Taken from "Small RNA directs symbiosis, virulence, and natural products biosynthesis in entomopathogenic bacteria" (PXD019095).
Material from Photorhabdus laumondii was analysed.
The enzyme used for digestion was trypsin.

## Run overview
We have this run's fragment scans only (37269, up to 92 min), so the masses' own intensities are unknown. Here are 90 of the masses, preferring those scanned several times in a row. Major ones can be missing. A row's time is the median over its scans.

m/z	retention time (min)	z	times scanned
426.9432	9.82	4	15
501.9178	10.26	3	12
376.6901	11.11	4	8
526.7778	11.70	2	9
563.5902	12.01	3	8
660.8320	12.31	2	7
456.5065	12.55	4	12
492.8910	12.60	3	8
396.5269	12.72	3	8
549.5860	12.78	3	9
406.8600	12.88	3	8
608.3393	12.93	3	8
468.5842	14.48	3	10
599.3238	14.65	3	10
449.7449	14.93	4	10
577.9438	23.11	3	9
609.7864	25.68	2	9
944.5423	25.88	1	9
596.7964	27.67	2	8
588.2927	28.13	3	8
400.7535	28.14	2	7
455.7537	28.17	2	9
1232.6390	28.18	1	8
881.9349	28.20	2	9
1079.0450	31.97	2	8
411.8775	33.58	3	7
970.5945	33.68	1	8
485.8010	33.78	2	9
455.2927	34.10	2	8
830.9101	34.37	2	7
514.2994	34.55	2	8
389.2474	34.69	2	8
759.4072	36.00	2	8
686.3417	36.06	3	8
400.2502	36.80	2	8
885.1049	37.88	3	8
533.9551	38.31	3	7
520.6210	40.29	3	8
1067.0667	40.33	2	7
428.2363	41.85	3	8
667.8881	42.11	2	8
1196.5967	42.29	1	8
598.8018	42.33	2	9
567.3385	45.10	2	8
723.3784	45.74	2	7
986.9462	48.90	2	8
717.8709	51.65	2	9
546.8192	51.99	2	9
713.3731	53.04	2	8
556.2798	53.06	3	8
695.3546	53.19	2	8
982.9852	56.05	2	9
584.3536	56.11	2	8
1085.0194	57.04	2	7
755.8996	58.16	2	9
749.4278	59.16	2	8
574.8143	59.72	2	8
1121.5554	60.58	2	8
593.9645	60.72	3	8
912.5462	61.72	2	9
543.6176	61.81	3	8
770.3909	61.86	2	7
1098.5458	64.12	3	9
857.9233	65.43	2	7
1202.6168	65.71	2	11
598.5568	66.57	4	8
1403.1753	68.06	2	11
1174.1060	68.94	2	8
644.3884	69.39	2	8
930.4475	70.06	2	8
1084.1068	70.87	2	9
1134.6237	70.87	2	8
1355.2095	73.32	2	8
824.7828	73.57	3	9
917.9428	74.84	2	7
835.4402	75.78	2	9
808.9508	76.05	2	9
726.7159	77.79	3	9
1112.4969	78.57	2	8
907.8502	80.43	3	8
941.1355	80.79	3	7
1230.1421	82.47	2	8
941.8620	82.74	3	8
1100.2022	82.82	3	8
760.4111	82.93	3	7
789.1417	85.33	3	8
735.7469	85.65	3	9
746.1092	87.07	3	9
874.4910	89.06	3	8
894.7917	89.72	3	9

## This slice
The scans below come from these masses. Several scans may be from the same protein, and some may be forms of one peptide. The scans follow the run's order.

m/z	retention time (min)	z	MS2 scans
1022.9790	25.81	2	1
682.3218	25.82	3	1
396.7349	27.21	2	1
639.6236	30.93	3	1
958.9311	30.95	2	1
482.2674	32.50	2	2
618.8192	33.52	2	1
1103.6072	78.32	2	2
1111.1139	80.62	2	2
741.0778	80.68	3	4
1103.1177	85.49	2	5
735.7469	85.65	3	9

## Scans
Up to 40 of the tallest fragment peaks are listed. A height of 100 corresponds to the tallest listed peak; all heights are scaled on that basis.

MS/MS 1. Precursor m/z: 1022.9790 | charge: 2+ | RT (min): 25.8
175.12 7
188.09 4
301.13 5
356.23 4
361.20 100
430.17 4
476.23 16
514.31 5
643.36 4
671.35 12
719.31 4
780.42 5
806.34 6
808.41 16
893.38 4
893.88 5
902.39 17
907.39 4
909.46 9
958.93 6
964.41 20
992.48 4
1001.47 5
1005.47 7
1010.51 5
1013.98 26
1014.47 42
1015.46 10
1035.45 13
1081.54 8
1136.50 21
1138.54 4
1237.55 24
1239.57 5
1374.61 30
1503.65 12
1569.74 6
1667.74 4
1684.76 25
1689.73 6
Top hit: KINWEHTTAGTSGADDWR [high]
Source protein: Type VI secretion system tube protein Hcp (hcp, A0A6L9JS77)
Interpreted peaks: 175.12 -> y1 | 361.20 -> y2 | 476.23 -> y3 | 719.31 -> y6 | 806.34 -> y7 | 907.39 -> y8 | 964.41 -> y9 | 1035.45 -> y10 | 1136.50 -> y11 | 1237.55 -> y12 | 1374.61 -> y13 | 1503.65 -> y14 | 1689.73 -> y15 | 902.39 -> y16²⁺ | 958.93 -> y17²⁺ | 356.23 -> b3 | 671.35 -> b5 | 808.41 -> b6 | 909.46 -> b7 | 1010.51 -> b8 | 1081.54 -> b9 | 1569.74 -> b15 | 1684.76 -> b16 | 893.38 -> y16-H2O²⁺ | 893.88 -> y16-NH3²⁺ | 1667.74 -> b16-NH3 | 643.36 -> a5 | 780.42 -> a6 | 1013.98 -> prec-H2O²⁺ | 1014.47 -> prec-NH3²⁺ | 301.13 -> int(NW) | 430.17 -> int(NWE)

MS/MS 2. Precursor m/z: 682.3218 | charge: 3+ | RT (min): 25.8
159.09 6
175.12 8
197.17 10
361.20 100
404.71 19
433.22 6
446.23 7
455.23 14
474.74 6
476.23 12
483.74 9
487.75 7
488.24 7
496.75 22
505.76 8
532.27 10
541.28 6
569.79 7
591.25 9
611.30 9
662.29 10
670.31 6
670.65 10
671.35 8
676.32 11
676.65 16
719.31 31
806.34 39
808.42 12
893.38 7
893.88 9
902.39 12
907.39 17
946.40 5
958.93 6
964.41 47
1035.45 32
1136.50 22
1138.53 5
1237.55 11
Same neutral mass as scan 1, at another charge and at about the same time. The peaks in common include that scan's y7, y8, y9, y10, y11, y12, y16²⁺ and y17²⁺.
Top hit: KINWEHTTAGTSGADDWR [high]
Source protein: Type VI secretion system tube protein Hcp (hcp, A0A6L9JS77)
Interpreted peaks: 175.12 -> y1 | 361.20 -> y2 | 476.23 -> y3 | 591.25 -> y4 | 662.29 -> y5 | 719.31 -> y6 | 806.34 -> y7 | 907.39 -> y8 | 964.41 -> y9 | 1035.45 -> y10 | 1136.50 -> y11 | 1237.55 -> y12 | 902.39 -> y16²⁺ | 958.93 -> y17²⁺ | 671.35 -> b5 | 808.42 -> b6 | 404.71 -> b6²⁺ | 455.23 -> b7²⁺ | 505.76 -> b8²⁺ | 541.28 -> b9²⁺ | 569.79 -> b10²⁺ | 946.40 -> y9-H2O | 893.38 -> y16-H2O²⁺ | 893.88 -> y16-NH3²⁺ | 446.23 -> b7-H2O²⁺ | 496.75 -> b8-H2O²⁺ | 532.27 -> b9-H2O²⁺ | 611.30 -> b11-H2O²⁺ | 676.32 -> prec-H2O³⁺ | 676.65 -> prec-NH3³⁺ | 159.09 -> immonium W

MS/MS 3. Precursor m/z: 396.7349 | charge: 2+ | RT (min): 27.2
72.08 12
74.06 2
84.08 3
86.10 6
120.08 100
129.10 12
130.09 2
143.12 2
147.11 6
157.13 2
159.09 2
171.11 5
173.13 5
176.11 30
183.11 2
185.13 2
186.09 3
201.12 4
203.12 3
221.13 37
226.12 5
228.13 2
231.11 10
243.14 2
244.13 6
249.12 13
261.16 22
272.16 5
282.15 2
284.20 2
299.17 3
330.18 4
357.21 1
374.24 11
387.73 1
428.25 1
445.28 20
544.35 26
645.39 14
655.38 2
Top hit: FTVALNK [high]
Source protein: Type VI secretion system tube protein Hcp (hcp, A0A6L9JS77)
Interpreted peaks: 147.11 -> y1 | 261.16 -> y2 | 374.24 -> y3 | 445.28 -> y4 | 544.35 -> y5 | 645.39 -> y6 | 249.12 -> b2 | 129.10 -> y1-H2O | 130.09 -> y1-NH3 | 243.14 -> y2-H2O | 244.13 -> y2-NH3 | 357.21 -> y3-NH3 | 428.25 -> y4-NH3 | 231.11 -> b2-H2O | 330.18 -> b3-H2O | 221.13 -> a2 | 387.73 -> prec-H2O²⁺ | 143.12 -> int(VA-CO) | 157.13 -> int(AL-CO) | 171.11 -> int(VA) | 173.13 -> int(TV-CO) | 183.11 -> int(TV-H2O) | 185.13 -> int(AL) | 201.12 -> int(TV) | 228.13 -> int(LN) | 272.16 -> int(TVA) | 284.20 -> int(VAL) | 299.17 -> int(ALN) | 72.08 -> immonium V | 74.06 -> immonium T | 84.08 -> immonium K-NH3 | 86.10 -> immonium L/I | 120.08 -> immonium F

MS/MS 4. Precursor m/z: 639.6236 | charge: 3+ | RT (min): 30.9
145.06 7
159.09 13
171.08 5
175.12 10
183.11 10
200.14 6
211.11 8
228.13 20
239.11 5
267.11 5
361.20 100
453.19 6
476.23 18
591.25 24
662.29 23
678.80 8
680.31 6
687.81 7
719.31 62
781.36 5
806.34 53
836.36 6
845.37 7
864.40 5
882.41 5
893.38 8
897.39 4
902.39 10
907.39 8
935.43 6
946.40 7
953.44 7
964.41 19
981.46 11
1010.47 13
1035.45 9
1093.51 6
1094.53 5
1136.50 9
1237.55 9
Compared with scan 1, this peptide measures about 128.09 Da lighter. Recurring here: that scan's y6, y7, y8, y9, y10, y11, y12 and y16²⁺. Shifted by that mass: that scan's b3 to 228.13 (b2 here), b6 to 680.31 (b5 here), b7 to 781.36 (b6 here), b8 to 882.41 (b7 here), b9 to 953.44 (b8 here).
Top hit: INWEHTTAGTSGADDWR [high]
Source protein: Type VI secretion system tube protein Hcp (hcp, A0A6L9JS77)
Interpreted peaks: 175.12 -> y1 | 361.20 -> y2 | 476.23 -> y3 | 591.25 -> y4 | 662.29 -> y5 | 719.31 -> y6 | 806.34 -> y7 | 907.39 -> y8 | 964.41 -> y9 | 1035.45 -> y10 | 1136.50 -> y11 | 1237.55 -> y12 | 687.81 -> y13²⁺ | 845.37 -> y15²⁺ | 902.39 -> y16²⁺ | 228.13 -> b2 | 680.31 -> b5 | 781.36 -> b6 | 882.41 -> b7 | 953.44 -> b8 | 1010.47 -> b9 | 946.40 -> y9-H2O | 678.80 -> y13-H2O²⁺ | 836.36 -> y15-H2O²⁺ | 893.38 -> y16-H2O²⁺ | 211.11 -> b2-NH3 | 864.40 -> b7-H2O | 935.43 -> b8-H2O | 1093.51 -> b10-H2O | 200.14 -> a2 | 145.06 -> int(SG) | 239.11 -> int(HT) | 267.11 -> int(EH) | 453.19 -> int(WEH) | 159.09 -> immonium W | 1094.53 -> b10-H2O iso1

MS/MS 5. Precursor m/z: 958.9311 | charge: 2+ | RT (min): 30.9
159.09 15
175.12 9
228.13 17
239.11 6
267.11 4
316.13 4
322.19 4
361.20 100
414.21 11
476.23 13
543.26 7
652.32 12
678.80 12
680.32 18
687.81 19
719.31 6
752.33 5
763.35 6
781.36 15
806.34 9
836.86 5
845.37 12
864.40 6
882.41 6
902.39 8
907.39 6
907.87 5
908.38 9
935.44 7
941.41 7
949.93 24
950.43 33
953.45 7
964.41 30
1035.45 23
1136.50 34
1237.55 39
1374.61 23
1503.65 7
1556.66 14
Same neutral mass as scan 4, in a different charge state and at about the same time. Shared peaks include that scan's y8, y9, y10, y11, y12, y13²⁺, y15²⁺ and y16²⁺.
Top hit: INWEHTTAGTSGADDWR [high]
Source protein: Type VI secretion system tube protein Hcp (hcp, A0A6L9JS77)
Interpreted peaks: 175.12 -> y1 | 361.20 -> y2 | 476.23 -> y3 | 719.31 -> y6 | 806.34 -> y7 | 907.39 -> y8 | 964.41 -> y9 | 1035.45 -> y10 | 1136.50 -> y11 | 1237.55 -> y12 | 1374.61 -> y13 | 687.81 -> y13²⁺ | 1503.65 -> y14 | 752.33 -> y14²⁺ | 845.37 -> y15²⁺ | 902.39 -> y16²⁺ | 228.13 -> b2 | 414.21 -> b3 | 543.26 -> b4 | 680.32 -> b5 | 781.36 -> b6 | 882.41 -> b7 | 953.45 -> b8 | 1556.66 -> b15 | 678.80 -> y13-H2O²⁺ | 836.86 -> y15-NH3²⁺ | 763.35 -> b6-H2O | 864.40 -> b7-H2O | 935.44 -> b8-H2O | 652.32 -> a5 | 949.93 -> prec-H2O²⁺ | 950.43 -> prec-NH3²⁺ | 239.11 -> int(HT) | 267.11 -> int(EH) | 316.13 -> int(WE) | 159.09 -> immonium W

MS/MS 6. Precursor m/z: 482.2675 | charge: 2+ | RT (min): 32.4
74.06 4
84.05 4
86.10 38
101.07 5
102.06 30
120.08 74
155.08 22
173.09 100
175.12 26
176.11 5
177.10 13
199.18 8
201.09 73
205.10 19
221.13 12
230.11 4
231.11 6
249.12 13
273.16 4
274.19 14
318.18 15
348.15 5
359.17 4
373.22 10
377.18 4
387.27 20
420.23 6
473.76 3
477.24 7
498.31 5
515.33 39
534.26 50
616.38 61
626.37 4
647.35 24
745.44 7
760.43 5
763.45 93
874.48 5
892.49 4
Top hit: AEFTQLVR [high]
Source protein: Type VI secretion system tube protein Hcp (hcp, A0A6L9JS77)
Interpreted peaks: 175.12 -> y1 | 274.19 -> y2 | 387.27 -> y3 | 515.33 -> y4 | 616.38 -> y5 | 763.45 -> y6 | 892.49 -> y7 | 201.09 -> b2 | 348.15 -> b3 | 498.31 -> y4-NH3 | 745.44 -> y6-H2O | 373.22 -> y6-H2O²⁺ | 874.48 -> y7-H2O | 173.09 -> a2 | 221.13 -> int(FT-CO) | 230.11 -> int(TQ) | 231.11 -> int(FT-H2O) | 249.12 -> int(FT) | 359.17 -> int(FTQ-H2O) | 377.18 -> int(FTQ) | 74.06 -> immonium T | 84.05 -> immonium E-H2O | 86.10 -> immonium L/I | 101.07 -> immonium Q | 102.06 -> immonium E | 120.08 -> immonium F
Another precursor seems to contribute: GFLIGGTSGR/2 at m/z 482.77, with 205.10 -> b2 | 318.18 -> b3 | 420.23 -> y4 | 477.24 -> y5 | 534.26 -> y6 | 647.35 -> y7 | 760.43 -> y8

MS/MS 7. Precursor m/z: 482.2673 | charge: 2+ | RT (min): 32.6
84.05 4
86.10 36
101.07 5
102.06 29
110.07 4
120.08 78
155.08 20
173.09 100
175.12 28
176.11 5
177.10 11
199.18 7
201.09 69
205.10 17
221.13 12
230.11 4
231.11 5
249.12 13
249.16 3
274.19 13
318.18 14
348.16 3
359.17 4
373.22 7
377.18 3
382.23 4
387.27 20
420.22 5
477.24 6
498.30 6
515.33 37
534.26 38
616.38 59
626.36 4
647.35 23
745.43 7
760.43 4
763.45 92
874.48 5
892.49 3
Same precursor as scan 6 and at about the same time. Shared peaks include that scan's b3, y1, y2, y3, y4, y5, y6 and y7.
Top hit: AEFTQLVR [high]
Source protein: Type VI secretion system tube protein Hcp (hcp, A0A6L9JS77)
Interpreted peaks: 175.12 -> y1 | 274.19 -> y2 | 387.27 -> y3 | 515.33 -> y4 | 616.38 -> y5 | 763.45 -> y6 | 382.23 -> y6²⁺ | 892.49 -> y7 | 201.09 -> b2 | 348.16 -> b3 | 498.30 -> y4-NH3 | 745.43 -> y6-H2O | 373.22 -> y6-H2O²⁺ | 874.48 -> y7-H2O | 173.09 -> a2 | 221.13 -> int(FT-CO) | 230.11 -> int(TQ) | 231.11 -> int(FT-H2O) | 249.12 -> int(FT) | 359.17 -> int(FTQ-H2O) | 377.18 -> int(FTQ) | 84.05 -> immonium E-H2O | 86.10 -> immonium L/I | 101.07 -> immonium Q | 102.06 -> immonium E | 120.08 -> immonium F
Another precursor seems to contribute: GFLIGGTSGR/2 at m/z 482.77, with 205.10 -> b2 | 318.18 -> b3 | 420.22 -> y4 | 477.24 -> y5 | 534.26 -> y6 | 647.35 -> y7 | 760.43 -> y8

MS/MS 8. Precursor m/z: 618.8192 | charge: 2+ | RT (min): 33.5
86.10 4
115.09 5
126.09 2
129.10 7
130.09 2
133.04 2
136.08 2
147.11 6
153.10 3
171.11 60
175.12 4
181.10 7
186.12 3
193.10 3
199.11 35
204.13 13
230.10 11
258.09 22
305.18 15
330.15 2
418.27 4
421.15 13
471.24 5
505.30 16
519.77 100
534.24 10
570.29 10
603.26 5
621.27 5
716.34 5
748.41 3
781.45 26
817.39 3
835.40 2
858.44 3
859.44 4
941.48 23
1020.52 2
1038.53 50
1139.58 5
Top hit: PTPC(+57.02)YISITGK [high]
Source protein: Type VI secretion system tube protein Hcp (hcp, A0A6L9JS77)
Interpreted peaks: 147.11 -> y1 | 204.13 -> y2 | 305.18 -> y3 | 418.27 -> y4 | 505.30 -> y5 | 781.45 -> y7 | 941.48 -> y8 | 471.24 -> y8²⁺ | 1038.53 -> y9 | 519.77 -> y9²⁺ | 1139.58 -> y10 | 570.29 -> y10²⁺ | 199.11 -> b2 | 129.10 -> y1-H2O | 130.09 -> y1-NH3 | 186.12 -> y2-H2O | 1020.52 -> y9-H2O | 181.10 -> b2-H2O | 171.11 -> a2 | 230.10 -> int(PC(+57.02)-CO) | 258.09 -> int(PC(+57.02)) | 421.15 -> int(PC(+57.02)Y) | 534.24 -> int(PC(+57.02)YI) | 621.27 -> int(PC(+57.02)YIS) | 86.10 -> immonium L/I | 133.04 -> immonium C(cam) | 136.08 -> immonium Y

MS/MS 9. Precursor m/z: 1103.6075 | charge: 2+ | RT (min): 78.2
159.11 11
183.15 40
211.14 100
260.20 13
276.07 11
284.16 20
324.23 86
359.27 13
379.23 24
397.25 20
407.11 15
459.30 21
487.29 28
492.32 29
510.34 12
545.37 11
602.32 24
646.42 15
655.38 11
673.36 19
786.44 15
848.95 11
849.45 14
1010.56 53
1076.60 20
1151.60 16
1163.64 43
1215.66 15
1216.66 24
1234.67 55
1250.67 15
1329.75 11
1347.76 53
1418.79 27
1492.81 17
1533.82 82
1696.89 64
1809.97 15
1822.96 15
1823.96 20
Top hit: SVPLLYN(+0.98)ALASGEMLTSVVLK [high]
Source protein: Type VI secretion system tube protein Hcp (hcp, A0A6L9JS77)
Interpreted peaks: 260.20 -> y2 | 359.27 -> y3 | 545.37 -> y5 | 646.42 -> y6 | 1076.60 -> y10 | 1163.64 -> y11 | 1234.67 -> y12 | 1347.76 -> y13 | 1418.79 -> y14 | 1533.82 -> y15 | 1696.89 -> y16 | 848.95 -> y16²⁺ | 1809.97 -> y17 | 1010.56 -> y19²⁺ | 284.16 -> b3 | 397.25 -> b4 | 1216.66 -> y12-H2O | 1329.75 -> y13-H2O | 379.23 -> b4-H2O | 492.32 -> b5-H2O | 655.38 -> b6-H2O | 159.11 -> a2 | 183.15 -> int(PL-CO) | 211.14 -> int(PL) | 324.23 -> int(PLL) | 487.29 -> int(PLLY) | 602.32 -> int(PLLYN(+0.98)) | 673.36 -> int(PLLYN(+0.98)A) | 849.45 -> y16²⁺ iso1

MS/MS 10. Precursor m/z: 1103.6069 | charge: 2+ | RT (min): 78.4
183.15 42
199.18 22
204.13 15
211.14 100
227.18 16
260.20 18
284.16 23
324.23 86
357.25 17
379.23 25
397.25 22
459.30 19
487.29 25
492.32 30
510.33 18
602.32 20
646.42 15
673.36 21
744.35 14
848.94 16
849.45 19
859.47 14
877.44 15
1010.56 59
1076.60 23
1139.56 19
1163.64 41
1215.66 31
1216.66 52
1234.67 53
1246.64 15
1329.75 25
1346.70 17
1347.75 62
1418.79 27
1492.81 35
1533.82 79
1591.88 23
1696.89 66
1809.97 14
The same precursor as scan 9 and at about the same time. Recurring here: that scan's y12, y13, y14, y15, y16, y16²⁺, y17 and y19²⁺.
Top hit: SVPLLYN(+0.98)ALASGEMLTSVVLK [high]
Source protein: Type VI secretion system tube protein Hcp (hcp, A0A6L9JS77)
Interpreted peaks: 260.20 -> y2 | 646.42 -> y6 | 1076.60 -> y10 | 1163.64 -> y11 | 1234.67 -> y12 | 1347.75 -> y13 | 1418.79 -> y14 | 1533.82 -> y15 | 1696.89 -> y16 | 848.94 -> y16²⁺ | 1809.97 -> y17 | 1010.56 -> y19²⁺ | 284.16 -> b3 | 397.25 -> b4 | 510.33 -> b5 | 1216.66 -> y12-H2O | 1329.75 -> y13-H2O | 379.23 -> b4-H2O | 492.32 -> b5-H2O | 183.15 -> int(PL-CO) | 199.18 -> int(LL-CO) | 211.14 -> int(PL) | 227.18 -> int(LL) | 324.23 -> int(PLL) | 487.29 -> int(PLLY) | 602.32 -> int(PLLYN(+0.98)) | 673.36 -> int(PLLYN(+0.98)A) | 849.45 -> y16²⁺ iso1

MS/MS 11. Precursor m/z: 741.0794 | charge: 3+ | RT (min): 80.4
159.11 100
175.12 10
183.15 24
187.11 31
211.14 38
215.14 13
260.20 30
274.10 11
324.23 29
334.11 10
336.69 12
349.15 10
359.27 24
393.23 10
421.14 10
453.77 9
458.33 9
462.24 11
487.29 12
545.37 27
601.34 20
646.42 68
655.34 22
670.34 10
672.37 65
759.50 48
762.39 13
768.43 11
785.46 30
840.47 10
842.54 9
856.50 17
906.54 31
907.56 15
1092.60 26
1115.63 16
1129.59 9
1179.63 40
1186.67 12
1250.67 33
Compared with scan 9, the neutral mass is about 15.02 Da heavier. Shared peaks include scan 9's y2, y3, y5 and y6.
Top hit: SVPLLYNALASGEM(+15.99)LTSVVLK [high]
Source protein: Type VI secretion system tube protein Hcp (hcp, A0A6L9JS77)
Interpreted peaks: 260.20 -> y2 | 359.27 -> y3 | 458.33 -> y4 | 545.37 -> y5 | 646.42 -> y6 | 759.50 -> y7 | 906.54 -> y8 | 453.77 -> y8²⁺ | 1092.60 -> y10 | 1179.63 -> y11 | 1250.67 -> y12 | 187.11 -> b2 | 842.54 -> y8-CH4SO | 1115.63 -> y11-CH4SO | 1186.67 -> y12-CH4SO | 840.47 -> b8-H2O | 159.11 -> a2 | 183.15 -> int(PL-CO) | 211.14 -> int(PL) | 215.14 -> int(LT) | 274.10 -> int(SGE) | 324.23 -> int(PLL) | 334.11 -> int(GEM(+15.99)) | 349.15 -> int(YNA) | 421.14 -> int(SGEM(+15.99)) | 462.24 -> int(LYNA) | 487.29 -> int(PLLY) | 601.34 -> int(PLLYN) | 672.37 -> int(PLLYNA) | 907.56 -> y8 iso1

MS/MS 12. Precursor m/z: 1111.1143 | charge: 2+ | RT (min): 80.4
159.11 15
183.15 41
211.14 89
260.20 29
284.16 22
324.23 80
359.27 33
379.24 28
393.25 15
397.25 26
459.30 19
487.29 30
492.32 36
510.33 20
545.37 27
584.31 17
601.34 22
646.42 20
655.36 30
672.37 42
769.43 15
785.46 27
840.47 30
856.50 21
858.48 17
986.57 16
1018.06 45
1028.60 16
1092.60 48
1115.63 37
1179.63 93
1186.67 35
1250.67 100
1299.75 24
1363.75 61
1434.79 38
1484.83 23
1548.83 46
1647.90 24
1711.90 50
Same neutral mass as scan 11, at another charge and at about the same time. Recurring here: that scan's y2, y3, y5, y6, y10, y11 and y12.
Top hit: SVPLLYNALASGEM(+15.99)LTSVVLK [high]
Source protein: Type VI secretion system tube protein Hcp (hcp, A0A6L9JS77)
Interpreted peaks: 260.20 -> y2 | 359.27 -> y3 | 545.37 -> y5 | 646.42 -> y6 | 1092.60 -> y10 | 1179.63 -> y11 | 1250.67 -> y12 | 1363.75 -> y13 | 1434.79 -> y14 | 1548.83 -> y15 | 1711.90 -> y16 | 1018.06 -> y19²⁺ | 284.16 -> b3 | 397.25 -> b4 | 510.33 -> b5 | 858.48 -> b8 | 1028.60 -> y10-CH4SO | 1115.63 -> y11-CH4SO | 1186.67 -> y12-CH4SO | 1299.75 -> y13-CH4SO | 1484.83 -> y15-CH4SO | 1647.90 -> y16-CH4SO | 379.24 -> b4-H2O | 492.32 -> b5-H2O | 769.43 -> b7-H2O | 840.47 -> b8-H2O | 159.11 -> a2 | 183.15 -> int(PL-CO) | 211.14 -> int(PL) | 324.23 -> int(PLL) | 487.29 -> int(PLLY) | 601.34 -> int(PLLYN) | 672.37 -> int(PLLYNA)

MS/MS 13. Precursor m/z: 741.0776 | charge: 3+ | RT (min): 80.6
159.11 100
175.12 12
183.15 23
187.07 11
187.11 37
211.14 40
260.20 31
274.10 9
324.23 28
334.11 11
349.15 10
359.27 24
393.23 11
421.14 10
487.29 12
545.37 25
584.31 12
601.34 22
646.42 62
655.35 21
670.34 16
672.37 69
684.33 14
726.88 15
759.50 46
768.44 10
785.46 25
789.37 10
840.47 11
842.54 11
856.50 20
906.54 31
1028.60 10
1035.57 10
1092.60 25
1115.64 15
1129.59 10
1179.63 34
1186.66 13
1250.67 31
The same neutral mass as scan 12, at another charge and at about the same time. The peaks in common include scan 12's y2, y3, y5, y6, y10, y11 and y12.
Top hit: SVPLLYNALASGEM(+15.99)LTSVVLK [high]
Source protein: Type VI secretion system tube protein Hcp (hcp, A0A6L9JS77)
Interpreted peaks: 260.20 -> y2 | 359.27 -> y3 | 545.37 -> y5 | 646.42 -> y6 | 759.50 -> y7 | 906.54 -> y8 | 1035.57 -> y9 | 1092.60 -> y10 | 1179.63 -> y11 | 1250.67 -> y12 | 187.11 -> b2 | 842.54 -> y8-CH4SO | 1028.60 -> y10-CH4SO | 1115.64 -> y11-CH4SO | 1186.66 -> y12-CH4SO | 840.47 -> b8-H2O | 159.11 -> a2 | 183.15 -> int(PL-CO) | 187.07 -> int(GE) | 211.14 -> int(PL) | 274.10 -> int(SGE) | 324.23 -> int(PLL) | 334.11 -> int(GEM(+15.99)) | 349.15 -> int(YNA) | 421.14 -> int(SGEM(+15.99)) | 487.29 -> int(PLLY) | 601.34 -> int(PLLYN) | 672.37 -> int(PLLYNA)

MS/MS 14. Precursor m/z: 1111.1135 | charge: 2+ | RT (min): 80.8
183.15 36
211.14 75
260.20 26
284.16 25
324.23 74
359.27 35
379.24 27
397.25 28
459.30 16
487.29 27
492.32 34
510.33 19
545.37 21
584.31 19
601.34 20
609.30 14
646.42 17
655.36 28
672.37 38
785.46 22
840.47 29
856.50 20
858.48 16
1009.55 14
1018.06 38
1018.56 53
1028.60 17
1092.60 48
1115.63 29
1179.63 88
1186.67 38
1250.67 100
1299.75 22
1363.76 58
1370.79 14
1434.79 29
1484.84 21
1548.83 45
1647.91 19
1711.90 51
The same neutral mass as scan 13, in a different charge state and at about the same time. Shared peaks include scan 13's y2, y3, y5, y6, y10, y11 and y12.
Top hit: SVPLLYNALASGEM(+15.99)LTSVVLK [high]
Source protein: Type VI secretion system tube protein Hcp (hcp, A0A6L9JS77)
Interpreted peaks: 260.20 -> y2 | 359.27 -> y3 | 545.37 -> y5 | 646.42 -> y6 | 1092.60 -> y10 | 1179.63 -> y11 | 1250.67 -> y12 | 1363.76 -> y13 | 1434.79 -> y14 | 1548.83 -> y15 | 1711.90 -> y16 | 1018.06 -> y19²⁺ | 284.16 -> b3 | 397.25 -> b4 | 510.33 -> b5 | 858.48 -> b8 | 1028.60 -> y10-CH4SO | 1115.63 -> y11-CH4SO | 1186.67 -> y12-CH4SO | 1299.75 -> y13-CH4SO | 1370.79 -> y14-CH4SO | 1484.84 -> y15-CH4SO | 1647.91 -> y16-CH4SO | 1009.55 -> y19-NH3²⁺ | 379.24 -> b4-H2O | 492.32 -> b5-H2O | 840.47 -> b8-H2O | 183.15 -> int(PL-CO) | 211.14 -> int(PL) | 324.23 -> int(PLL) | 487.29 -> int(PLLY) | 601.34 -> int(PLLYN) | 672.37 -> int(PLLYNA) | 1018.56 -> y19²⁺ iso1

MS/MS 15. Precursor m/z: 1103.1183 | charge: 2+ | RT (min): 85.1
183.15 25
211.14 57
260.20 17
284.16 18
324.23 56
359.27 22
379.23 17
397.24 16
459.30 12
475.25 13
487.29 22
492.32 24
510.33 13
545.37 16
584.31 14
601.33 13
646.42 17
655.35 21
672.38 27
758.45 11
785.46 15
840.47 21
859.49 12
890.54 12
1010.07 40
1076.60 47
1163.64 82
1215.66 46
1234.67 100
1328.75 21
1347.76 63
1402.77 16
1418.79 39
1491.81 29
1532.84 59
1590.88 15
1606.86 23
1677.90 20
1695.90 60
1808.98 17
Compared with scan 10, this peptide measures about 0.98 Da lighter. Recurring here: scan 10's b5, y2, y6, y10, y11, y12, y13 and y14. Moved by the same mass, divided by the ion's charge: scan 10's y15 to 1532.84, y16 to 1695.90, y17 to 1808.98, y19²⁺ to 1010.07.
Top hit: SVPLLYNALASGEMLTSVVLK [high]
Source protein: Type VI secretion system tube protein Hcp (hcp, A0A6L9JS77)
Interpreted peaks: 260.20 -> y2 | 359.27 -> y3 | 545.37 -> y5 | 646.42 -> y6 | 890.54 -> y8 | 1076.60 -> y10 | 1163.64 -> y11 | 1234.67 -> y12 | 1347.76 -> y13 | 1418.79 -> y14 | 1532.84 -> y15 | 1695.90 -> y16 | 1808.98 -> y17 | 1010.07 -> y19²⁺ | 284.16 -> b3 | 397.24 -> b4 | 510.33 -> b5 | 1677.90 -> y16-H2O | 379.23 -> b4-H2O | 492.32 -> b5-H2O | 840.47 -> b8-H2O | 183.15 -> int(PL-CO) | 211.14 -> int(PL) | 324.23 -> int(PLL) | 487.29 -> int(PLLY) | 601.33 -> int(PLLYN) | 672.38 -> int(PLLYNA)
Another precursor seems to contribute: LDESGIVYIGAEVTGGDILVGK/2 at m/z 1103.09, with 758.45 -> y8 | 859.49 -> y9 | 1215.66 -> y13 | 1328.75 -> y14 | 1491.81 -> y15 | 1590.88 -> y16

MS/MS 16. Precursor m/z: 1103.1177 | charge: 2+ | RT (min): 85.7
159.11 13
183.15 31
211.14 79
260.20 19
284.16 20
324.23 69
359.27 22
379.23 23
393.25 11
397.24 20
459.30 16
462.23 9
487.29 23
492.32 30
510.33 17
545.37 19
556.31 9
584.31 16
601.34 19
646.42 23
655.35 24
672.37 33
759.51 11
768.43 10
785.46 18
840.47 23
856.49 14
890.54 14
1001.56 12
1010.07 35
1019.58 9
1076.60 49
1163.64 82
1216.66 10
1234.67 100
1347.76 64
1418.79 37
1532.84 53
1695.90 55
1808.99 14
Same precursor as scan 15. The peaks in common include scan 15's y11, y12, y13, y14, y15, y16, y17 and y19²⁺.
Top hit: SVPLLYNALASGEMLTSVVLK [high]
Source protein: Type VI secretion system tube protein Hcp (hcp, A0A6L9JS77)
Interpreted peaks: 260.20 -> y2 | 359.27 -> y3 | 545.37 -> y5 | 646.42 -> y6 | 890.54 -> y8 | 1019.58 -> y9 | 1076.60 -> y10 | 1163.64 -> y11 | 1234.67 -> y12 | 1347.76 -> y13 | 1418.79 -> y14 | 1532.84 -> y15 | 1695.90 -> y16 | 1808.99 -> y17 | 1010.07 -> y19²⁺ | 284.16 -> b3 | 397.24 -> b4 | 510.33 -> b5 | 1216.66 -> y12-H2O | 379.23 -> b4-H2O | 492.32 -> b5-H2O | 840.47 -> b8-H2O | 159.11 -> a2 | 183.15 -> int(PL-CO) | 211.14 -> int(PL) | 324.23 -> int(PLL) | 462.23 -> int(LYNA) | 487.29 -> int(PLLY) | 601.34 -> int(PLLYN) | 672.37 -> int(PLLYNA)

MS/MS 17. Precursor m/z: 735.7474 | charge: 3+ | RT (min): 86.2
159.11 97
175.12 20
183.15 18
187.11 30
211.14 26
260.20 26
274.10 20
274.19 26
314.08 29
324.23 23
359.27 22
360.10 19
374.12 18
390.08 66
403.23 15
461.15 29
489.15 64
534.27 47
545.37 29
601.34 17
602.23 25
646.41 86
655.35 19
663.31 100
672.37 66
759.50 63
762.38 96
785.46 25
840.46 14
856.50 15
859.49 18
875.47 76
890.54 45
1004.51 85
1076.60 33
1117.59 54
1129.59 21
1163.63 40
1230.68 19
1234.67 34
The same neutral mass as scan 16, in a different charge state. Recurring here: that scan's y2, y3, y5, y6, y8, y10, y11 and y12.
Top hit: SVPLLYNALASGEMLTSVVLK [high]
Source protein: Type VI secretion system tube protein Hcp (hcp, A0A6L9JS77)
Interpreted peaks: 260.20 -> y2 | 359.27 -> y3 | 545.37 -> y5 | 646.41 -> y6 | 759.50 -> y7 | 890.54 -> y8 | 1076.60 -> y10 | 1163.63 -> y11 | 1234.67 -> y12 | 187.11 -> b2 | 840.46 -> b8-H2O | 159.11 -> a2 | 274.10 -> int(SGE) | 324.23 -> int(PLL) | 601.34 -> int(PLLYN) | 672.37 -> int(PLLYNA)

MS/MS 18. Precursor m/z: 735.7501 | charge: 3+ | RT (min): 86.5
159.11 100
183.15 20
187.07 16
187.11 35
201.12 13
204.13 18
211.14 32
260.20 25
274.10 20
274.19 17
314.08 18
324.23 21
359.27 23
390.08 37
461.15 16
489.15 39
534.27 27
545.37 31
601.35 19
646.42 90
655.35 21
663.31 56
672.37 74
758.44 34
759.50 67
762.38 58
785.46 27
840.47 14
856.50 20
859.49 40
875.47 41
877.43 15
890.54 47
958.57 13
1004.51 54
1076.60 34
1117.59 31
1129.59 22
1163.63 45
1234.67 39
Same neutral mass as scan 15, at another charge. Shared peaks include that scan's y2, y3, y5, y6, y8, y10, y11 and y12.
Top hit: SVPLLYNALASGEMLTSVVLK [fairly high]
Source protein: Type VI secretion system tube protein Hcp (hcp, A0A6L9JS77)
Interpreted peaks: 260.20 -> y2 | 359.27 -> y3 | 545.37 -> y5 | 646.42 -> y6 | 759.50 -> y7 | 890.54 -> y8 | 1076.60 -> y10 | 1163.63 -> y11 | 1234.67 -> y12 | 187.11 -> b2 | 840.47 -> b8-H2O | 159.11 -> a2 | 183.15 -> int(PL-CO) | 187.07 -> int(GE) | 211.14 -> int(PL) | 274.10 -> int(SGE) | 324.23 -> int(PLL) | 672.37 -> int(PLLYNA)

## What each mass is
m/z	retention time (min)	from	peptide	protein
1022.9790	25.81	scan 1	KINWEHTTAGTSGADDWR	hcp
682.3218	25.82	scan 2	KINWEHTTAGTSGADDWR	hcp
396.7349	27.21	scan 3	FTVALNK	hcp
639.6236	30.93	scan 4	INWEHTTAGTSGADDWR	hcp
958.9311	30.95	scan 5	INWEHTTAGTSGADDWR	hcp
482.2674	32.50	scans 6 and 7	AEFTQLVR	hcp
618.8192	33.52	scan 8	PTPC(+57.02)YISITGK	hcp
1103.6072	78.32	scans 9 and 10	SVPLLYN(+0.98)ALASGEMLTSVVLK	hcp
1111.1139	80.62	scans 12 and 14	SVPLLYNALASGEM(+15.99)LTSVVLK	hcp
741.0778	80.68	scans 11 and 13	SVPLLYNALASGEM(+15.99)LTSVVLK	hcp
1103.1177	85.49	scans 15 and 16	SVPLLYNALASGEMLTSVVLK	hcp
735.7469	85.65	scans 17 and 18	SVPLLYNALASGEMLTSVVLK	hcp

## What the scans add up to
- Scans 1, 2, 3, 4, 5, 6, 7, 8, 9, 10, 11, 12, 13, 14, 15, 16, 17 and 18: 6 peptides of Type VI secretion system tube protein Hcp (hcp, A0A6L9JS77). These scans cover residues 2-12, 70-97, 136-143 and 150-167 of its 172 residues.